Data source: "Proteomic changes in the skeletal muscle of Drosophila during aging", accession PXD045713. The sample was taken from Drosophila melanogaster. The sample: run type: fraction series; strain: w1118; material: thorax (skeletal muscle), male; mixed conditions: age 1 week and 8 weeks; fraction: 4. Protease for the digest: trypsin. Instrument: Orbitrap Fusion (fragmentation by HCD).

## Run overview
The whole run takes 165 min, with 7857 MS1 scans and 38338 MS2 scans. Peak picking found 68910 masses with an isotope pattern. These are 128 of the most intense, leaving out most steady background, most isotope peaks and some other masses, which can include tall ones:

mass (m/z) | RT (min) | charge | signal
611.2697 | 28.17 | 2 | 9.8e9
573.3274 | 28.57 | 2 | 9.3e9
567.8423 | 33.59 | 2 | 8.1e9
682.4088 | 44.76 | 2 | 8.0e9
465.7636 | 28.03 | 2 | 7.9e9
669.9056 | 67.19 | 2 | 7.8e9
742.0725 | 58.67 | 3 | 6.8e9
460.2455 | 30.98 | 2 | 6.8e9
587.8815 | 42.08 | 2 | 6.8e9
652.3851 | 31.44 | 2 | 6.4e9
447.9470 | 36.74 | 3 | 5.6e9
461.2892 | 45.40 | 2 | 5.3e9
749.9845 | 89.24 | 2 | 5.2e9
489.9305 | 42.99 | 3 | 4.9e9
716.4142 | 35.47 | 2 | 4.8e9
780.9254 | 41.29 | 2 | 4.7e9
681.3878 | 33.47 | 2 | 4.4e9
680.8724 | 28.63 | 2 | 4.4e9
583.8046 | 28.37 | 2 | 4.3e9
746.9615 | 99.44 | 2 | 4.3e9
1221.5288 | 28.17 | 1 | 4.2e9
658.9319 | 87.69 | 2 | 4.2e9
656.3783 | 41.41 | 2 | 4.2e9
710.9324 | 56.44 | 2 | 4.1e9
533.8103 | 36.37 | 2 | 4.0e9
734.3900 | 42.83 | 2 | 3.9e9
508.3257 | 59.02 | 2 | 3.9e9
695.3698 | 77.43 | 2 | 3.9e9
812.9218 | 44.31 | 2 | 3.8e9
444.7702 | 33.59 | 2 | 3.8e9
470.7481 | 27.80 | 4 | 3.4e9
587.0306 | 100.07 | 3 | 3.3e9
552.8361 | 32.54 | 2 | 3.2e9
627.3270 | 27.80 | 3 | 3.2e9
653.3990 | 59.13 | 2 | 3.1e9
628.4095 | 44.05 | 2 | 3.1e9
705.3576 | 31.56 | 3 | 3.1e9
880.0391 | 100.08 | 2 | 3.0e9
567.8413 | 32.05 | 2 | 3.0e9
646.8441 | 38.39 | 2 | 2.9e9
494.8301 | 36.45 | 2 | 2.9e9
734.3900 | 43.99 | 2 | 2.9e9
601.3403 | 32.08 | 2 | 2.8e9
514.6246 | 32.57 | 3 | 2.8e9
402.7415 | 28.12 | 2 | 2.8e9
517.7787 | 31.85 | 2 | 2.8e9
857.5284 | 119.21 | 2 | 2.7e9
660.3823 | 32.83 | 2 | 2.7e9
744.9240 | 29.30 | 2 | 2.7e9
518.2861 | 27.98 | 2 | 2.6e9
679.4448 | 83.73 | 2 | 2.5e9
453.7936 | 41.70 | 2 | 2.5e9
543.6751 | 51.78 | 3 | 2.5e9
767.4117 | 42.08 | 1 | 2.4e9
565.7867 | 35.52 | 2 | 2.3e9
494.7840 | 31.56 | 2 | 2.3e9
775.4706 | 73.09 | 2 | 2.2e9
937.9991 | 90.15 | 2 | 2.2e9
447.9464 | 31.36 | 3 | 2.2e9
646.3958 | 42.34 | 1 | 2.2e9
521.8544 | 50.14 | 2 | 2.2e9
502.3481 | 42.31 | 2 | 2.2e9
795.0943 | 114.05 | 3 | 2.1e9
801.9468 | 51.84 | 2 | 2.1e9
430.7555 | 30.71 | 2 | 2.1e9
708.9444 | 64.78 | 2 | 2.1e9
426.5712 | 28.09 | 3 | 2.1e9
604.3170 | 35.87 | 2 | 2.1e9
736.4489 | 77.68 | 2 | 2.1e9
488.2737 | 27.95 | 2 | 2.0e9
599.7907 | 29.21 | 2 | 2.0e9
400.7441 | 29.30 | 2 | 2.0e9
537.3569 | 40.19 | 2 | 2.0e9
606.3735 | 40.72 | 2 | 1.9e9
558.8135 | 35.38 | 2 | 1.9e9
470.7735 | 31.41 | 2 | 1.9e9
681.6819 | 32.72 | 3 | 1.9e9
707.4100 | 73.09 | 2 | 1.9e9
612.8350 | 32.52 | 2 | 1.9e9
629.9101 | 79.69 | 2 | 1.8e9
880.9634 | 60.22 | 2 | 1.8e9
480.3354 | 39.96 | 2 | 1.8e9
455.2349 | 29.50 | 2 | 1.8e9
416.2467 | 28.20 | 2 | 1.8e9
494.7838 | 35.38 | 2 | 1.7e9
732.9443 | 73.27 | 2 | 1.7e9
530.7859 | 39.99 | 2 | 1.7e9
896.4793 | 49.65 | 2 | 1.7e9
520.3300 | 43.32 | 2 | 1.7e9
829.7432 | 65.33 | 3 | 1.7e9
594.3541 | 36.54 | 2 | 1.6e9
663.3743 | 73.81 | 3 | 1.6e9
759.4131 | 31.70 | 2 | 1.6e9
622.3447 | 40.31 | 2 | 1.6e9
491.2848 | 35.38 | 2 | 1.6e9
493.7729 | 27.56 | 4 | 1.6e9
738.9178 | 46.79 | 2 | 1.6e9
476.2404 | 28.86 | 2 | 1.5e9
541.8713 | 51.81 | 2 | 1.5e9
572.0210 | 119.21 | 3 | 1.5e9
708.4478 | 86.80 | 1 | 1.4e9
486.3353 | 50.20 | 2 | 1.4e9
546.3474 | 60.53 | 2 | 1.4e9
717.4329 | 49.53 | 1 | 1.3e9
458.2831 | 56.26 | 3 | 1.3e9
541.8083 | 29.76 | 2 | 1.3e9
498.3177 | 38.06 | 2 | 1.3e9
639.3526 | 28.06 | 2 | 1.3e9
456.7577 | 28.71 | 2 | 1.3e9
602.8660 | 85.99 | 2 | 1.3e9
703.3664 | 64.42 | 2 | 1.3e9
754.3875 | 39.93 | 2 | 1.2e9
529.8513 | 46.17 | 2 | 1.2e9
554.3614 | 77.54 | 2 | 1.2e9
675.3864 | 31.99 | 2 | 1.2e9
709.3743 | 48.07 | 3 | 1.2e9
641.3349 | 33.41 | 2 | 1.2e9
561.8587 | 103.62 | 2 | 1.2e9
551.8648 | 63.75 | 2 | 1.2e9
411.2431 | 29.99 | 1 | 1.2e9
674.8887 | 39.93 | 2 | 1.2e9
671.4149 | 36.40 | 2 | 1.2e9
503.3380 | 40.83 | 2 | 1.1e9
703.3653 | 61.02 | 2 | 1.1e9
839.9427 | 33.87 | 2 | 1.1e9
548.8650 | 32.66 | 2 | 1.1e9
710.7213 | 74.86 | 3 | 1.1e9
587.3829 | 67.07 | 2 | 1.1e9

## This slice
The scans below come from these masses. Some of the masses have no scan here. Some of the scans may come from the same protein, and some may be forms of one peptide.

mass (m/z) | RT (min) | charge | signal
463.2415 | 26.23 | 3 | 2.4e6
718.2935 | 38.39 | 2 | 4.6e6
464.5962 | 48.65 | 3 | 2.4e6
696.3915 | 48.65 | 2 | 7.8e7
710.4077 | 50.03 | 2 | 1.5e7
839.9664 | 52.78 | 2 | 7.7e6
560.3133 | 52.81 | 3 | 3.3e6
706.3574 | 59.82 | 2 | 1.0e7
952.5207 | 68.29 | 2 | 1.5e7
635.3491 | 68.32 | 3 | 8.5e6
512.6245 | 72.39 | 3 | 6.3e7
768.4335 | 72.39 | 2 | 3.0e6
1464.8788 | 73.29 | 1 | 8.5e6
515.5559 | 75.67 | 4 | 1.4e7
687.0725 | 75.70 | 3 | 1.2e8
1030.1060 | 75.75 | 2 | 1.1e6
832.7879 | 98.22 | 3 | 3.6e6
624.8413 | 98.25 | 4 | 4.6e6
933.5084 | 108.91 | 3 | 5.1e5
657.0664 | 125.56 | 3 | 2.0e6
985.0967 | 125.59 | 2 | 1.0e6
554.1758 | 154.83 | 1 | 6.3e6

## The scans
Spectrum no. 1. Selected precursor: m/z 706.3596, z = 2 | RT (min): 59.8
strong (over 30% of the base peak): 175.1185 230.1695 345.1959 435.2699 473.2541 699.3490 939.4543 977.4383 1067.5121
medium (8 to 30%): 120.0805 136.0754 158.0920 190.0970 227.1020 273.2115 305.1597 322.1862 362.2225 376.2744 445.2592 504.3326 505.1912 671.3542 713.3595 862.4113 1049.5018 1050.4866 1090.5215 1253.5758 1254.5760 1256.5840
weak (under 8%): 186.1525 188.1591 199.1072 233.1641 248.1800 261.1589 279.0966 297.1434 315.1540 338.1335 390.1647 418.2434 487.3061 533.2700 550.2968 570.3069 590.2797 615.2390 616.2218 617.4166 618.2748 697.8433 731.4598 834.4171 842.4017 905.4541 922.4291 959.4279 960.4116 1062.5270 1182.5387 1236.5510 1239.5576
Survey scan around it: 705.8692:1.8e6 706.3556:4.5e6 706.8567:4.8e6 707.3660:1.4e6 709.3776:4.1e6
Candidate peptides:
- (tmt)-DQPEYDIFR, probability 0.90
From: Endoplasmic reticulum protein 44, isoform A (ERp44, Q95TL8)
Annotated peaks: 120.08 is imm(F) | 136.08 is imm(Y) | 158.09 is y1-NH3 | 175.12 is y1 | 199.11 is internal PE-CO | 227.10 is internal PE | 230.17 is whole tag | 233.16 is internal IF-CO | 261.16 is internal IF | 279.10 is internal YD | 305.16 is y2-NH3 | 322.19 is y2 | 345.20 is b1 | 390.16 is internal PEY | 418.24 is y3-NH3 | 435.27 is y3 | 445.26 is a2 | 473.25 is b2 | 505.19 is internal PEYD | 533.27 is y4-NH3 | 550.30 is y4 | 570.31 is b3 | 618.27 is internal PEYDI | 671.35 is a4 | 697.84 is precursor-NH3++ | 699.35 is b4 | 713.36 is y5 | 834.42 is a5 | 842.40 is y6 | 862.41 is b5 | 922.43 is y7-NH3 | 939.45 is y7 | 959.43 is b6-H2O | 960.41 is b6-NH3 | 977.44 is b6 | 1049.50 is y8-H2O | 1050.49 is y8-NH3 | 1062.53 is a7 | 1067.51 is y8 | 1090.52 is b7

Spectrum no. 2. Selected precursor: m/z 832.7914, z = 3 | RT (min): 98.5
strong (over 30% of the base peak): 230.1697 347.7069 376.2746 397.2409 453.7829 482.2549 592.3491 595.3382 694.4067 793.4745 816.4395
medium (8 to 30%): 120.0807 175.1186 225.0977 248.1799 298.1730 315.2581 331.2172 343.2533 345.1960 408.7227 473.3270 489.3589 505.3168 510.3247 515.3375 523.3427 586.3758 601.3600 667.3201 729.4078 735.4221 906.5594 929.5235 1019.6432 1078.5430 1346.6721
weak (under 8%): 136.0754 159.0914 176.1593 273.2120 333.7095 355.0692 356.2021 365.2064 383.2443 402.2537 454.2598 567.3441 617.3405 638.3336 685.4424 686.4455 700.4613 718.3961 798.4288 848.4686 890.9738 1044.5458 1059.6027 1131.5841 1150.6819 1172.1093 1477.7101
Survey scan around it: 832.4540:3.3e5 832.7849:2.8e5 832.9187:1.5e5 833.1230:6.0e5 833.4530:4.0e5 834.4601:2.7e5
Candidate peptides:
- (tmt)-DHLVVILMGSASDISHSEK(tmt), probability 0.99
From: Bifunctional phosphoribosylaminoimidazole carboxylase/phosphoribosylaminoimidazole succinocarboxamide synthetase (Paics, Q9I7S8)
Annotated peaks: 225.10 is internal SH | 230.17 is whole tag | 298.17 is b3++ | 345.20 is b1 | 347.71 is b4++ | 356.20 is y4-H2O++ | 365.21 is y4++ | 376.27 is y1 | 397.24 is b5++ | 408.72 is y5++ | 453.78 is b6++ | 454.26 is a2 | 482.25 is b2 | 505.32 is y2 | 510.32 is b7++ | 567.34 is a3 | 592.35 is y3 | 595.34 is b3 | 694.41 is b4 | 729.41 is y4 | 793.47 is b5 | 798.43 is y5-H2O | 816.44 is y5 | 906.56 is b6 | 929.52 is y6 | 1019.64 is b7 | 1044.55 is y7 | 1131.58 is y8 | 1150.68 is b8 | 1346.67 is y11 | 1477.71 is y12

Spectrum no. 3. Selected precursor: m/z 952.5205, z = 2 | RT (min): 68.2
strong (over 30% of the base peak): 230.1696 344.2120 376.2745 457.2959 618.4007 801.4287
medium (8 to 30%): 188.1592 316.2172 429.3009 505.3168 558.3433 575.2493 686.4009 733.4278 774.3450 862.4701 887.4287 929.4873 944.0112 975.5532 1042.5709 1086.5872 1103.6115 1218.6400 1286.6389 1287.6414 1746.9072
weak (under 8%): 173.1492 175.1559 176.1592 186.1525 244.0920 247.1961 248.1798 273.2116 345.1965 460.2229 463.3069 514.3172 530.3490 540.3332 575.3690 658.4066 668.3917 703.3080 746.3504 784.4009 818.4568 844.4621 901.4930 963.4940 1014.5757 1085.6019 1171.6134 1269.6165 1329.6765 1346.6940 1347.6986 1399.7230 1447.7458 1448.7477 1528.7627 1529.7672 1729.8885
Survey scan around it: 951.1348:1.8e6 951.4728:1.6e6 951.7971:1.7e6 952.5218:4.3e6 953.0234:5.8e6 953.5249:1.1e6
Candidate peptides:
- (tmt)-NLTQDQLEDLEK(tmt), probability 0.99
From: Nucleolar protein 56 (Nop56, Q8IGT5)
Annotated peaks: 230.17 is whole tag | 244.09 is internal QD | 316.22 is a1 | 344.21 is b1 | 376.27 is y1 | 429.30 is a2 | 457.30 is b2 | 505.32 is y2 | 530.35 is a3 | 540.33 is b3-H2O | 558.34 is b3 | 618.40 is y3 | 658.41 is a4 | 668.39 is b4-H2O | 686.40 is b4 | 733.43 is y4 | 784.40 is b5-NH3 | 801.43 is b5 | 844.46 is y5-H2O | 862.47 is y5 | 901.49 is a6 | 929.49 is b6 | 944.01 is precursor-NH3++ | 975.55 is y6 | 1014.58 is a7 | 1042.57 is b7 | 1085.60 is y7-H2O | 1086.59 is y7-NH3 | 1103.61 is y7 | 1171.61 is b8 | 1218.64 is y8 | 1269.62 is b9-NH3 | 1286.64 is b9 | 1287.64 is b9 isotope | 1329.68 is y9-NH3 | 1346.69 is y9 | 1347.70 is y9 isotope | 1399.72 is b10 | 1447.75 is y10 | 1448.75 is y10 isotope | 1528.76 is b11 | 1529.77 is b11 isotope

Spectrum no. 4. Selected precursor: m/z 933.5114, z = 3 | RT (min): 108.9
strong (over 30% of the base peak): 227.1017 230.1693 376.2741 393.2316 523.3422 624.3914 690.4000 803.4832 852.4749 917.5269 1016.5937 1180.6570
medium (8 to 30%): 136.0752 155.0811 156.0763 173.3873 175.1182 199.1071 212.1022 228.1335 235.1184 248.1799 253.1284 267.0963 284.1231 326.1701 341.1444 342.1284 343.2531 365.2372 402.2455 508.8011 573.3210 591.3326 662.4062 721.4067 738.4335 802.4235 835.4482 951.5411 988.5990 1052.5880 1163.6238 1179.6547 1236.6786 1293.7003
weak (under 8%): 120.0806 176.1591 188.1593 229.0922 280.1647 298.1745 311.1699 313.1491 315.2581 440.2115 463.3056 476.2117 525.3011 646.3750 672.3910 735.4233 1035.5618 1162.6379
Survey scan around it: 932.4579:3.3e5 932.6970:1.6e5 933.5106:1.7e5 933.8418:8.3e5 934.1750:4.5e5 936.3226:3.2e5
Candidate peptides:
- (tmt)-YPTVLNVYGGPEVQTVNNTFK(tmt), probability 0.99
From: Uncharacterized protein, isoform D (Dmel\CG3744, Q9VC19)
Annotated peaks: 120.08 is imm(F) | 136.08 is imm(Y) | 155.08 is internal GP | 199.11 is internal PT | 212.10 is internal GGP | 227.10 is internal PE | 228.13 is internal LN | 229.09 is internal NN | 230.17 is whole tag | 280.16 is internal PTV-H2O | 284.12 is internal GPE | 298.17 is internal PTV | 326.17 is internal PEV | 341.14 is internal GGPE | 365.24 is a1 | 376.27 is y1 | 393.23 is b1 | 523.34 is y2 | 525.30 is internal PTVLN | 573.32 is b3-H2O | 591.33 is b3 | 624.39 is y3 | 662.41 is a4 | 672.39 is b4-H2O | 690.40 is b4 | 721.41 is y4-NH3 | 738.43 is y4 | 803.48 is b5 | 835.45 is y5-NH3 | 852.47 is y5 | 917.53 is b6 | 951.54 is y6 | 988.60 is a7 | 1016.59 is b7 | 1035.56 is y7-NH3 | 1052.59 is y7 | 1162.64 is b8-NH3 | 1163.62 is y8-NH3 | 1179.65 is b8 | 1180.66 is y8 | 1236.68 is b9 | 1293.70 is b10

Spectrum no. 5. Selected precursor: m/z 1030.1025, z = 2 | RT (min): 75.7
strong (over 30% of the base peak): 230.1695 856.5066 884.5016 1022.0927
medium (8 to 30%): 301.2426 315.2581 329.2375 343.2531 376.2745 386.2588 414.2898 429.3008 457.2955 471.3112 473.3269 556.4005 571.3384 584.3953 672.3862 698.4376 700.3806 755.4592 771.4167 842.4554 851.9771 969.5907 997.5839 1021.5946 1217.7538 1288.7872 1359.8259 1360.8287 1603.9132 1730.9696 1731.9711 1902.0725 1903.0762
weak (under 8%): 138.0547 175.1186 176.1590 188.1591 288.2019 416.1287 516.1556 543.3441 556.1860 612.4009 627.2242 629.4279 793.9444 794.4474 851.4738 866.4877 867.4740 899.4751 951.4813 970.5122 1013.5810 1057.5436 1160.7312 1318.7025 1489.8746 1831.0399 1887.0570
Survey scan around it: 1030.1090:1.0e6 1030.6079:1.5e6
Candidate peptides:
- (tmt)-VGANEAAGASFLIRPK(tmt), probability 0.99
From: TEP1-F (Tep4, M9PDR0)
Annotated peaks: 230.17 is whole tag | 301.24 is a1 | 329.24 is b1 | 376.27 is y1 | 386.26 is b2 | 429.30 is a3 | 457.30 is b3 | 473.33 is y2 | 543.34 is a4 | 571.34 is b4 | 612.40 is y3-NH3 | 629.43 is y3 | 672.39 is a5 | 700.38 is b5 | 771.42 is b6 | 793.94 is b14++ | 794.45 is b14++ isotope | 842.46 is b7 | 899.48 is b8 | 970.51 is b9 | 1021.59 is precursor-NH3++ | 1022.09 is precursor-NH3++ isotope | 1057.54 is b10 | 1160.73 is y8 | 1217.75 is y9 | 1288.79 is y10 | 1359.83 is y11 | 1360.83 is y11 isotope | 1730.97 is y15 | 1731.97 is y15 isotope

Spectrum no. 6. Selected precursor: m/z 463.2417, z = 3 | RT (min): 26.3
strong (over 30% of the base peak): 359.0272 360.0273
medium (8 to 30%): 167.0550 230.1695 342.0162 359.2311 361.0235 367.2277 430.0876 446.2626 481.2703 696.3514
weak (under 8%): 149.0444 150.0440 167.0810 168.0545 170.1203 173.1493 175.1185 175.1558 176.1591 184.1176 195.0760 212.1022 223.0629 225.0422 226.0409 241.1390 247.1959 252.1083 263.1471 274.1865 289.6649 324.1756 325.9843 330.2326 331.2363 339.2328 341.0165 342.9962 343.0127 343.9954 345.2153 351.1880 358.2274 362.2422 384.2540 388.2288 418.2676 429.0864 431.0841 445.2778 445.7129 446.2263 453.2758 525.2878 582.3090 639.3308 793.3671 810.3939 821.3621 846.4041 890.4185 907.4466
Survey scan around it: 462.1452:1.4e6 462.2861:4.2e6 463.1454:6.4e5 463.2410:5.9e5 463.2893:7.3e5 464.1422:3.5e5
Candidate peptides:
- (tmt)-HNPNGGGHNVR, probability 0.99
From: Spaghetti-squash activator, isoform C (sqa, A1Z7Y7)
Annotated peaks: 175.12 is y1 | 184.12 is b1++ | 230.17 is whole tag | 241.14 is b2++ | 252.11 is internal GGH | 263.15 is y4++ | 274.19 is y2 | 289.66 is b3++ | 339.23 is a1 | 367.23 is b1 | 388.23 is y3 | 445.71 is y9-NH3++ | 453.28 is a2 | 481.27 is b2 | 525.29 is y4 | 582.31 is y5 | 639.33 is y6 | 696.35 is y7 | 793.37 is y8-NH3 | 810.39 is y8 | 846.40 is b7-NH3 | 890.42 is y9-NH3 | 907.45 is y9

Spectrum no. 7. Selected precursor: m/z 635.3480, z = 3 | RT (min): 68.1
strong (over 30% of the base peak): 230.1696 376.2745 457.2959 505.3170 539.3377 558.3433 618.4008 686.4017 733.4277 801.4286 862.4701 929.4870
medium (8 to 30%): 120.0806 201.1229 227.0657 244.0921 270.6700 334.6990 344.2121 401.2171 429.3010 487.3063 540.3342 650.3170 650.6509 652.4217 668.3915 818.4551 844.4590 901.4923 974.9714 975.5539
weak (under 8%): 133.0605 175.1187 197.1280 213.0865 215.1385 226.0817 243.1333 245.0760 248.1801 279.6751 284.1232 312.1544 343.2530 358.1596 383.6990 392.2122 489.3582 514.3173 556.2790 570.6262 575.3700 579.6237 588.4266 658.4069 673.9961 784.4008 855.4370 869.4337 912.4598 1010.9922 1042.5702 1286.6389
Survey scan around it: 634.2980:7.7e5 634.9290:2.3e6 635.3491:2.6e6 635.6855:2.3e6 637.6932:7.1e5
The same neutral mass as scan 3, at another charge and at about the same time. Recurring here: scan 3's b7, b9, y1, y2, y3, y4, y5 and y6.
Candidate peptides:
- (tmt)-NLTQDQLEDLEK(tmt), probability 0.99
From: Nucleolar protein 56 (Nop56, Q8IGT5)
Annotated peaks: 197.13 is internal LT-H2O | 215.14 is internal LT | 227.07 is internal ED-H2O | 230.17 is whole tag | 243.13 is internal LE | 244.09 is internal QD | 245.08 is internal ED | 344.21 is b1 | 358.16 is internal LED | 376.27 is y1 | 429.30 is a2 | 457.30 is b2 | 487.31 is y2-H2O | 505.32 is y2 | 540.33 is b3-H2O | 558.34 is b3 | 618.40 is y3 | 658.41 is a4 | 668.39 is b4-H2O | 686.40 is b4 | 733.43 is y4 | 784.40 is b5-NH3 | 801.43 is b5 | 844.46 is y5-H2O | 862.47 is y5 | 901.49 is a6 | 912.46 is b6-NH3 | 929.49 is b6 | 975.55 is y6 | 1042.57 is b7 | 1286.64 is b9

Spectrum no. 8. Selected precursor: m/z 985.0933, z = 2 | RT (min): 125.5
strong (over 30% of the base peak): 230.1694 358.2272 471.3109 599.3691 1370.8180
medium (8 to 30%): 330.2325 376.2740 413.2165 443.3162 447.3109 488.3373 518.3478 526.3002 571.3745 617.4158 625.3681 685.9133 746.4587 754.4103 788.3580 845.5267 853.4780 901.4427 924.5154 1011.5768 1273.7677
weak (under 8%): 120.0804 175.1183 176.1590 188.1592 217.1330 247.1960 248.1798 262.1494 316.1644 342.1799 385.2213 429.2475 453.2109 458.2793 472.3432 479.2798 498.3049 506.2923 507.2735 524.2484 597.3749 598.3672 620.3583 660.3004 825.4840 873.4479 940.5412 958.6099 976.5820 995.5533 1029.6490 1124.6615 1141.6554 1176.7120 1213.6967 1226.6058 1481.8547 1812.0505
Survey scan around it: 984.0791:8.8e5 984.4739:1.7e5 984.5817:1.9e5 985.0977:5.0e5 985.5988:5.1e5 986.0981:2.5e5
Candidate peptides:
- (tmt)-QLQPPFAIVEVAAK(tmt), probability 0.99
From: Protein HGH1 homolog (CG6073, Q9VBG6)
Annotated peaks: 120.08 is imm(F) | 230.17 is whole tag | 316.16 is internal PFA | 330.23 is a1 | 342.18 is internal PPF | 358.23 is b1 | 376.27 is y1 | 413.22 is internal PPFA | 429.25 is internal PFAI | 443.32 is a2 | 447.31 is y2 | 471.31 is b2 | 518.35 is y3 | 526.30 is internal PPFAI | 571.37 is a3 | 599.37 is b3 | 617.42 is y4 | 625.37 is internal PPFAIV | 685.91 is y11++ | 746.46 is y5 | 845.53 is y6 | 940.54 is b6 | 958.61 is y7 | 976.58 is precursor-NH3++ | 1011.58 is b7 | 1029.65 is y8 | 1124.66 is b8 | 1176.71 is y9 | 1273.77 is y10 | 1370.82 is y11 | 1481.85 is y12-NH3

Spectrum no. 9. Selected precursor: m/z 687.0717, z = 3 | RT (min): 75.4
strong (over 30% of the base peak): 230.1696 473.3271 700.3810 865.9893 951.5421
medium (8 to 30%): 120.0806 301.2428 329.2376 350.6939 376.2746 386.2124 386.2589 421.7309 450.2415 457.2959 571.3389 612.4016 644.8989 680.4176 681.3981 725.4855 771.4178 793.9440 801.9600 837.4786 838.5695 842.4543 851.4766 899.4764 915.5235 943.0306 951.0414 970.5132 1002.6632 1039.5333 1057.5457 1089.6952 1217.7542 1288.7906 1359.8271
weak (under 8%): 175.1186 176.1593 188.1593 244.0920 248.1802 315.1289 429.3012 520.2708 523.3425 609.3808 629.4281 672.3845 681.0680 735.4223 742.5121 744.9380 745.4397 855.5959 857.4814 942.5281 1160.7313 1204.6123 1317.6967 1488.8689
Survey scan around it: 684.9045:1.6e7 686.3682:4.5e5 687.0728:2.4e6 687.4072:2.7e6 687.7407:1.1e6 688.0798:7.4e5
The same neutral mass as scan 5, in a different charge state and at about the same time. The peaks in common include scan 5's b14++, y1, y2, y3, y8, y9, y10 and y11.
Candidate peptides:
- (tmt)-VGANEAAGASFLIRPK(tmt), probability 0.99
From: TEP1-F (Tep4, M9PDR0)
Annotated peaks: 120.08 is imm(F) | 230.17 is whole tag | 244.09 is internal NE | 301.24 is a1 | 315.13 is internal ANE | 329.24 is b1 | 376.27 is y1 | 386.26 is b2 | 429.30 is a3 | 457.30 is b3 | 473.33 is y2 | 571.34 is b4 | 609.38 is y9++ | 612.40 is y3-NH3 | 629.43 is y3 | 644.90 is y10++ | 672.38 is a5 | 680.42 is y11++ | 681.07 is precursor-H2O+++ | 681.40 is precursor-NH3+++ | 700.38 is b5 | 725.49 is y4-NH3 | 742.51 is y4 | 744.94 is y12++ | 745.44 is y12++ isotope | 771.42 is b6 | 793.94 is b14++ | 801.96 is y13++ | 837.48 is y14++ | 838.57 is y5-NH3 | 842.45 is b7 | 855.60 is y5 | 857.48 is y15-NH3++ | 865.99 is y15++ | 899.48 is b8 | 970.51 is b9 | 1002.66 is y6 | 1039.53 is b10-H2O | 1057.55 is b10 | 1089.70 is y7 | 1160.73 is y8 | 1204.61 is b11 | 1217.75 is y9 | 1288.79 is y10 | 1317.70 is b12 | 1359.83 is y11 | 1488.87 is y12

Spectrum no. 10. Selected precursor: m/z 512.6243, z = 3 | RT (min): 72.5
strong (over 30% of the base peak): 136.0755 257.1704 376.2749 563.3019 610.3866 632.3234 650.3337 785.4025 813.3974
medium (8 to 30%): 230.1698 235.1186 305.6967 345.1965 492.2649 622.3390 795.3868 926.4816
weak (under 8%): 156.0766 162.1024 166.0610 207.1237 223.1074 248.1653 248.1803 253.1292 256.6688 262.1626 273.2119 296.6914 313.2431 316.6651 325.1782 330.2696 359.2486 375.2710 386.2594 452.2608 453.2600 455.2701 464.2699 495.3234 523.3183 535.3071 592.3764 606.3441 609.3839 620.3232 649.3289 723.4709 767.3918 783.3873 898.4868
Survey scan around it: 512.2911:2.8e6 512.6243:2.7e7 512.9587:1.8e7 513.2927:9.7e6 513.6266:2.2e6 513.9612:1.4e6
Candidate peptides:
- (tmt)-DFASYLPHK(tmt), probability 0.99
From: TEP1-F (Tep4, M9PDR0)
Annotated peaks: 136.08 is imm(Y) | 207.12 is internal PH-CO | 230.17 is whole tag | 235.12 is internal PH | 257.17 is y2++ | 305.70 is y3++ | 345.20 is b1 | 359.25 is y1-NH3 | 376.27 is y1 | 464.27 is a2 | 492.26 is b2 | 495.32 is y2-H2O | 535.31 is a3 | 563.30 is b3 | 592.38 is y3-H2O | 610.39 is y3 | 622.34 is a4 | 632.32 is b4-H2O | 650.33 is b4 | 723.47 is y4 | 785.40 is a5 | 795.39 is b5-H2O | 813.40 is b5 | 898.49 is a6 | 926.48 is b6

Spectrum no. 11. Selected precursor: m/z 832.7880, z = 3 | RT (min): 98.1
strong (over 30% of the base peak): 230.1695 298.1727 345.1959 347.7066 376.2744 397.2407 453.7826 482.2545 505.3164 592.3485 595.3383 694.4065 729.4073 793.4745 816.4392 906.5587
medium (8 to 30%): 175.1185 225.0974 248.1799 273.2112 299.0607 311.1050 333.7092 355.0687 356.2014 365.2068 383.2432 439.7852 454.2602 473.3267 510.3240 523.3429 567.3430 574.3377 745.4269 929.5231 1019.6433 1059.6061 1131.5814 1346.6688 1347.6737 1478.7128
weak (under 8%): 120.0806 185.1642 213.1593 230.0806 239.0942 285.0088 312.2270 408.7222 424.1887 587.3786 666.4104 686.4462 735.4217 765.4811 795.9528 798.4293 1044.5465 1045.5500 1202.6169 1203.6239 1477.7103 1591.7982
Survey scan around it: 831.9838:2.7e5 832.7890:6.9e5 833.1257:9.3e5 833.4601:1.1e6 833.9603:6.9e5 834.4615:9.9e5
Same precursor as scan 2 and at about the same time. Shared peaks include that scan's y4++, y5, y5++, y6, y7, y8, y11 and y12.
Candidate peptides:
- (tmt)-DHLVVILMGSASDISHSEK(tmt), probability 0.99
From: Bifunctional phosphoribosylaminoimidazole carboxylase/phosphoribosylaminoimidazole succinocarboxamide synthetase (Paics, Q9I7S8)
Annotated peaks: 185.16 is internal LV-CO | 213.16 is internal LV | 225.10 is internal SH | 230.17 is whole tag | 298.17 is b3++ | 312.23 is internal LVV | 345.20 is b1 | 347.71 is b4++ | 356.20 is y4-H2O++ | 365.21 is y4++ | 376.27 is y1 | 397.24 is b5++ | 408.72 is y5++ | 453.78 is b6++ | 454.26 is a2 | 482.25 is b2 | 505.32 is y2 | 510.32 is b7++ | 567.34 is a3 | 574.34 is y3-H2O | 592.35 is y3 | 595.34 is b3 | 666.41 is a4 | 694.41 is b4 | 729.41 is y4 | 765.48 is a5 | 793.47 is b5 | 798.43 is y5-H2O | 816.44 is y5 | 906.56 is b6 | 929.52 is y6 | 1019.64 is b7 | 1044.55 is y7 | 1045.55 is y7 isotope | 1131.58 is y8 | 1202.62 is y9 | 1203.62 is y9 isotope | 1346.67 is y11 | 1347.67 is y11 isotope | 1477.71 is y12

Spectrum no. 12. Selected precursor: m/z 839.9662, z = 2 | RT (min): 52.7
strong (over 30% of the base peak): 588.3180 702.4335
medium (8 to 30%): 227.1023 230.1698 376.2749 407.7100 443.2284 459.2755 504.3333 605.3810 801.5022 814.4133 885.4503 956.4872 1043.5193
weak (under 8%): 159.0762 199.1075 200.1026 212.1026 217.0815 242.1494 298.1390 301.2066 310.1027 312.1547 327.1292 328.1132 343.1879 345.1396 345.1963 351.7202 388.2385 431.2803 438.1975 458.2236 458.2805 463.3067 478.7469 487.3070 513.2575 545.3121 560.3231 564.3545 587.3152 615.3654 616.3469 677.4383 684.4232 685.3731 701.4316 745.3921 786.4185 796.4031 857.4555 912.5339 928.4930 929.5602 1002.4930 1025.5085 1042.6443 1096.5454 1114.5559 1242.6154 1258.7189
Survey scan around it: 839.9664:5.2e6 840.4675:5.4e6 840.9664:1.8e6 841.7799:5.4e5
Candidate peptides:
- (tmt)-DLSAEQELTSK(tmt), probability 0.90
From: IP15284p (RIC-3, Q058V3)
Annotated peaks: 230.17 is whole tag | 345.20 is b1 | 376.27 is y1 | 458.28 is b2 | 463.31 is y2 | 545.31 is b3 | 564.35 is y3 | 616.35 is b4 | 677.44 is y4 | 745.39 is b5 | 1002.49 is b7

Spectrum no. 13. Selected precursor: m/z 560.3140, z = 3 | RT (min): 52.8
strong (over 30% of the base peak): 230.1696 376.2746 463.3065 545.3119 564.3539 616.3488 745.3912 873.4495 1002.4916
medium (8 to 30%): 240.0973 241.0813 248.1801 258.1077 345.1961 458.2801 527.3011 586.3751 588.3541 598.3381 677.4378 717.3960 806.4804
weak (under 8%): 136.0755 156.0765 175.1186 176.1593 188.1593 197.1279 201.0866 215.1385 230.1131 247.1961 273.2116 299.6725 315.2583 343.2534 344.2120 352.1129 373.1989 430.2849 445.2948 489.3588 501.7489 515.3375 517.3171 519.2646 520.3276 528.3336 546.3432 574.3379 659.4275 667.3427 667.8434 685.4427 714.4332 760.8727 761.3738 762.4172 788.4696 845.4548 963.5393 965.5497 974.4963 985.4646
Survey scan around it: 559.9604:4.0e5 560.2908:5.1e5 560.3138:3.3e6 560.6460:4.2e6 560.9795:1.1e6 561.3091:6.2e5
Same neutral mass as scan 12, in a different charge state and at about the same time. Shared peaks include scan 12's b3, b4, b5, b7, y1, y2, y3 and y4.
Candidate peptides:
- (tmt)-DLSAEQELTSK(tmt), probability 0.99
From: IP15284p (RIC-3, Q058V3)
Annotated peaks: 197.13 is internal LT-H2O | 201.09 is internal AE | 215.14 is internal LT | 230.11 is internal EQ-CO | 230.17 is whole tag | 240.10 is internal EQ-H2O | 258.11 is internal EQ | 345.20 is b1 | 376.27 is y1 | 430.28 is a2 | 445.29 is y2-H2O | 458.28 is b2 | 463.31 is y2 | 517.32 is a3 | 527.30 is b3-H2O | 545.31 is b3 | 546.34 is y3-H2O | 564.35 is y3 | 588.35 is a4 | 598.34 is b4-H2O | 616.35 is b4 | 659.43 is y4-H2O | 677.44 is y4 | 717.40 is a5 | 745.39 is b5 | 788.47 is y5-H2O | 806.48 is y5 | 845.45 is a6 | 873.45 is b6 | 974.50 is a7 | 985.46 is b7-NH3 | 1002.49 is b7

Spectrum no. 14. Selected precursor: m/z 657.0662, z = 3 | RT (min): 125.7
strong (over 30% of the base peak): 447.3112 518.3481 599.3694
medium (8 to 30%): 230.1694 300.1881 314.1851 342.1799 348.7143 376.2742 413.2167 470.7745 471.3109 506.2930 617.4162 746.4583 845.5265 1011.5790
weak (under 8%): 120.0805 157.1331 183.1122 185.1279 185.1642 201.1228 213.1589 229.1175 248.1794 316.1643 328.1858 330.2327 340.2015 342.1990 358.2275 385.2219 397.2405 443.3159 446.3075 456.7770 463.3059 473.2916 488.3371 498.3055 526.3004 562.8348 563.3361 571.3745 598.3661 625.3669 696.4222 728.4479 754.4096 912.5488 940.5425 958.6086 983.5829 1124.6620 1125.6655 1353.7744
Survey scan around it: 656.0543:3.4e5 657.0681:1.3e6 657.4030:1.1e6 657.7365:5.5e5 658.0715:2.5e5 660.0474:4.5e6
Same neutral mass as scan 8, in a different charge state and at about the same time. The peaks in common include that scan's b8, y1, y2, y3, y4, y5, y6 and y7.
Candidate peptides:
- (tmt)-QLQPPFAIVEVAAK(tmt), probability 0.99
From: Protein HGH1 homolog (CG6073, Q9VBG6)
Annotated peaks: 120.08 is imm(F) | 157.13 is internal AI-CO | 185.13 is internal AI | 185.16 is internal IV-CO | 201.12 is internal VE-CO | 213.16 is internal IV | 229.12 is internal VE | 230.17 is whole tag | 316.16 is internal PFA | 328.19 is internal VEV | 330.23 is a1 | 342.18 is internal PPF | 342.20 is internal IVE | 358.23 is b1 | 376.27 is y1 | 413.22 is internal PPFA | 443.32 is a2 | 447.31 is y2 | 471.31 is b2 | 518.35 is y3 | 526.30 is internal PPFAI | 571.37 is a3 | 599.37 is b3 | 617.42 is y4 | 625.37 is internal PPFAIV | 696.42 is b4 | 728.45 is y5-H2O | 746.46 is y5 | 845.53 is y6 | 912.55 is a6 | 940.54 is b6 | 958.61 is y7 | 983.58 is a7 | 1011.58 is b7 | 1124.66 is b8 | 1125.67 is b8 isotope

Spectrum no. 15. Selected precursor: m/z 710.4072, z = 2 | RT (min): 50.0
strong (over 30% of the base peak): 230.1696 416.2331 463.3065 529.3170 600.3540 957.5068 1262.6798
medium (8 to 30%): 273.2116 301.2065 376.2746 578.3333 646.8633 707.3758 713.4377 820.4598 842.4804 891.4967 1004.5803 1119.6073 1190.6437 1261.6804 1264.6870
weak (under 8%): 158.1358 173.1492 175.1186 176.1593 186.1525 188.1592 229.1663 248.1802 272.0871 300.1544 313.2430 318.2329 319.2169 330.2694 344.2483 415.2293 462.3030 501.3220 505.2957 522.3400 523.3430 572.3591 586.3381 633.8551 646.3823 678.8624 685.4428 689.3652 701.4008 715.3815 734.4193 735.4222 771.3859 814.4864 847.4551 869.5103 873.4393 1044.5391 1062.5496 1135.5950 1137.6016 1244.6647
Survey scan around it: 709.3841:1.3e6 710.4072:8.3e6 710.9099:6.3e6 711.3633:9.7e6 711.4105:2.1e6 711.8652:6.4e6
Candidate peptides:
- (tmt)-ADIAIEDSK(tmt), probability 0.99
From: Zinc transporter ZIP11 (Zip48C, Q8SWW2)
Annotated peaks: 230.17 is whole tag | 273.21 is a1 | 300.15 is internal DIA | 301.21 is b1 | 376.27 is y1 | 416.23 is b2 | 463.31 is y2 | 501.32 is a3 | 529.32 is b3 | 572.36 is a4 | 578.33 is y3 | 600.35 is b4 | 685.44 is a5 | 689.37 is y4-H2O | 701.40 is precursor-H2O++ | 707.38 is y4 | 713.44 is b5 | 814.49 is a6 | 820.46 is y5 | 842.48 is b6 | 891.50 is y6 | 957.51 is b7 | 1004.58 is y7 | 1044.54 is b8 | 1119.61 is y8

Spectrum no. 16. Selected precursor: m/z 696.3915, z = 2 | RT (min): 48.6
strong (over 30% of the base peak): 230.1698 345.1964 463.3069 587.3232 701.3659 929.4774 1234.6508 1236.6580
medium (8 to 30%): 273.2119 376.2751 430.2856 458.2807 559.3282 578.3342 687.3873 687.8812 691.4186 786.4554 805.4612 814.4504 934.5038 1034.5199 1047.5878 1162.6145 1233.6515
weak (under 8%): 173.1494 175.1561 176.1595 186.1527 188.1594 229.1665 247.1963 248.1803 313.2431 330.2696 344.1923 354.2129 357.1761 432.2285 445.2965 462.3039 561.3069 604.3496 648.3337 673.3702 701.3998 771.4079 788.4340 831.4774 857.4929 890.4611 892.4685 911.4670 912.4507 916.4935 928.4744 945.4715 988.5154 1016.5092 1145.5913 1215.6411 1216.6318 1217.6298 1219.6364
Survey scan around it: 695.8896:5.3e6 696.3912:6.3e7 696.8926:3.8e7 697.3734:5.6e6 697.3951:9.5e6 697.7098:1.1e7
Candidate peptides:
- (tmt)-DLENLDSK(tmt), probability 0.99
From: Endoplasmic reticulum protein 44, isoform A (ERp44, Q95TL8)
Annotated peaks: 230.17 is whole tag | 345.20 is b1 | 357.18 is internal LEN | 376.28 is y1 | 430.29 is a2 | 445.30 is y2-H2O | 458.28 is b2 | 463.31 is y2 | 559.33 is a3 | 561.31 is y3-NH3 | 578.33 is y3 | 587.32 is b3 | 673.37 is a4 | 687.39 is precursor-H2O++ | 687.88 is precursor-NH3++ | 691.42 is y4 | 701.37 is b4 | 786.46 is a5 | 788.43 is y5-NH3 | 805.46 is y5 | 814.45 is b5 | 911.47 is b6-H2O | 912.45 is b6-NH3 | 916.49 is y6-H2O | 929.48 is b6 | 934.50 is y6 | 988.52 is a7 | 1016.51 is b7 | 1047.59 is y7

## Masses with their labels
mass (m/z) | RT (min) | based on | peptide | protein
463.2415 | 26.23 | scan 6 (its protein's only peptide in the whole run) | (tmt)-HNPNGGGHNVR | sqa (rests on one peptide)
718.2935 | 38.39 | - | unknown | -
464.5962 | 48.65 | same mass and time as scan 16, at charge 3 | (tmt)-DLENLDSK(tmt) | ERp44
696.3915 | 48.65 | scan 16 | (tmt)-DLENLDSK(tmt) | ERp44
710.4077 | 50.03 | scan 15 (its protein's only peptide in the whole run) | (tmt)-ADIAIEDSK(tmt) | Zip48C (rests on one peptide)
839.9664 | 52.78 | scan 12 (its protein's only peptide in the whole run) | (tmt)-DLSAEQELTSK(tmt) | RIC-3 (rests on one peptide)
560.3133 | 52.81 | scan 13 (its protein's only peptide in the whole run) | (tmt)-DLSAEQELTSK(tmt) | RIC-3 (rests on one peptide)
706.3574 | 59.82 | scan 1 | (tmt)-DQPEYDIFR | ERp44
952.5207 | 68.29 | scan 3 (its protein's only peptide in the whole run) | (tmt)-NLTQDQLEDLEK(tmt) | Nop56 (rests on one peptide)
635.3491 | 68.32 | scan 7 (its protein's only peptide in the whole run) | (tmt)-NLTQDQLEDLEK(tmt) | Nop56 (rests on one peptide)
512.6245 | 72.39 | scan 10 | (tmt)-DFASYLPHK(tmt) | Tep4
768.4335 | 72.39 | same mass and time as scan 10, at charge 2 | (tmt)-DFASYLPHK(tmt) | Tep4
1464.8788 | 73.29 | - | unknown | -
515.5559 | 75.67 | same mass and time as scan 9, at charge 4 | (tmt)-VGANEAAGASFLIRPK(tmt) | Tep4
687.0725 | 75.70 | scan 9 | (tmt)-VGANEAAGASFLIRPK(tmt) | Tep4
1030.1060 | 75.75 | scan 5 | (tmt)-VGANEAAGASFLIRPK(tmt) | Tep4
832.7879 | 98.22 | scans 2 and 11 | (tmt)-DHLVVILMGSASDISHSEK(tmt) | Paics
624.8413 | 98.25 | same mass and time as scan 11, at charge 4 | (tmt)-DHLVVILMGSASDISHSEK(tmt) | Paics
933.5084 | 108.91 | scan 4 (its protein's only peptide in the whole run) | (tmt)-YPTVLNVYGGPEVQTVNNTFK(tmt) | Uncharacterized protein, isoform D (Q9VC19) (rests on one peptide)
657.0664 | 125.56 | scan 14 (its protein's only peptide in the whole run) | (tmt)-QLQPPFAIVEVAAK(tmt) | CG6073 (rests on one peptide)
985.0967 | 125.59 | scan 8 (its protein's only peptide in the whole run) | (tmt)-QLQPPFAIVEVAAK(tmt) | CG6073 (rests on one peptide)
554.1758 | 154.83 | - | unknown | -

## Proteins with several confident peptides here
- Scans 1 and 16: 2 peptides of Endoplasmic reticulum protein 44, isoform A (ERp44, Q95TL8). These scans cover residues 156-163 and 175-183 of its 412 residues.
- Scans 5, 9 and 10: 2 peptides of TEP1-F (Tep4, M9PDR0). These scans cover residues 331-339 and 887-902 of its 1498 residues.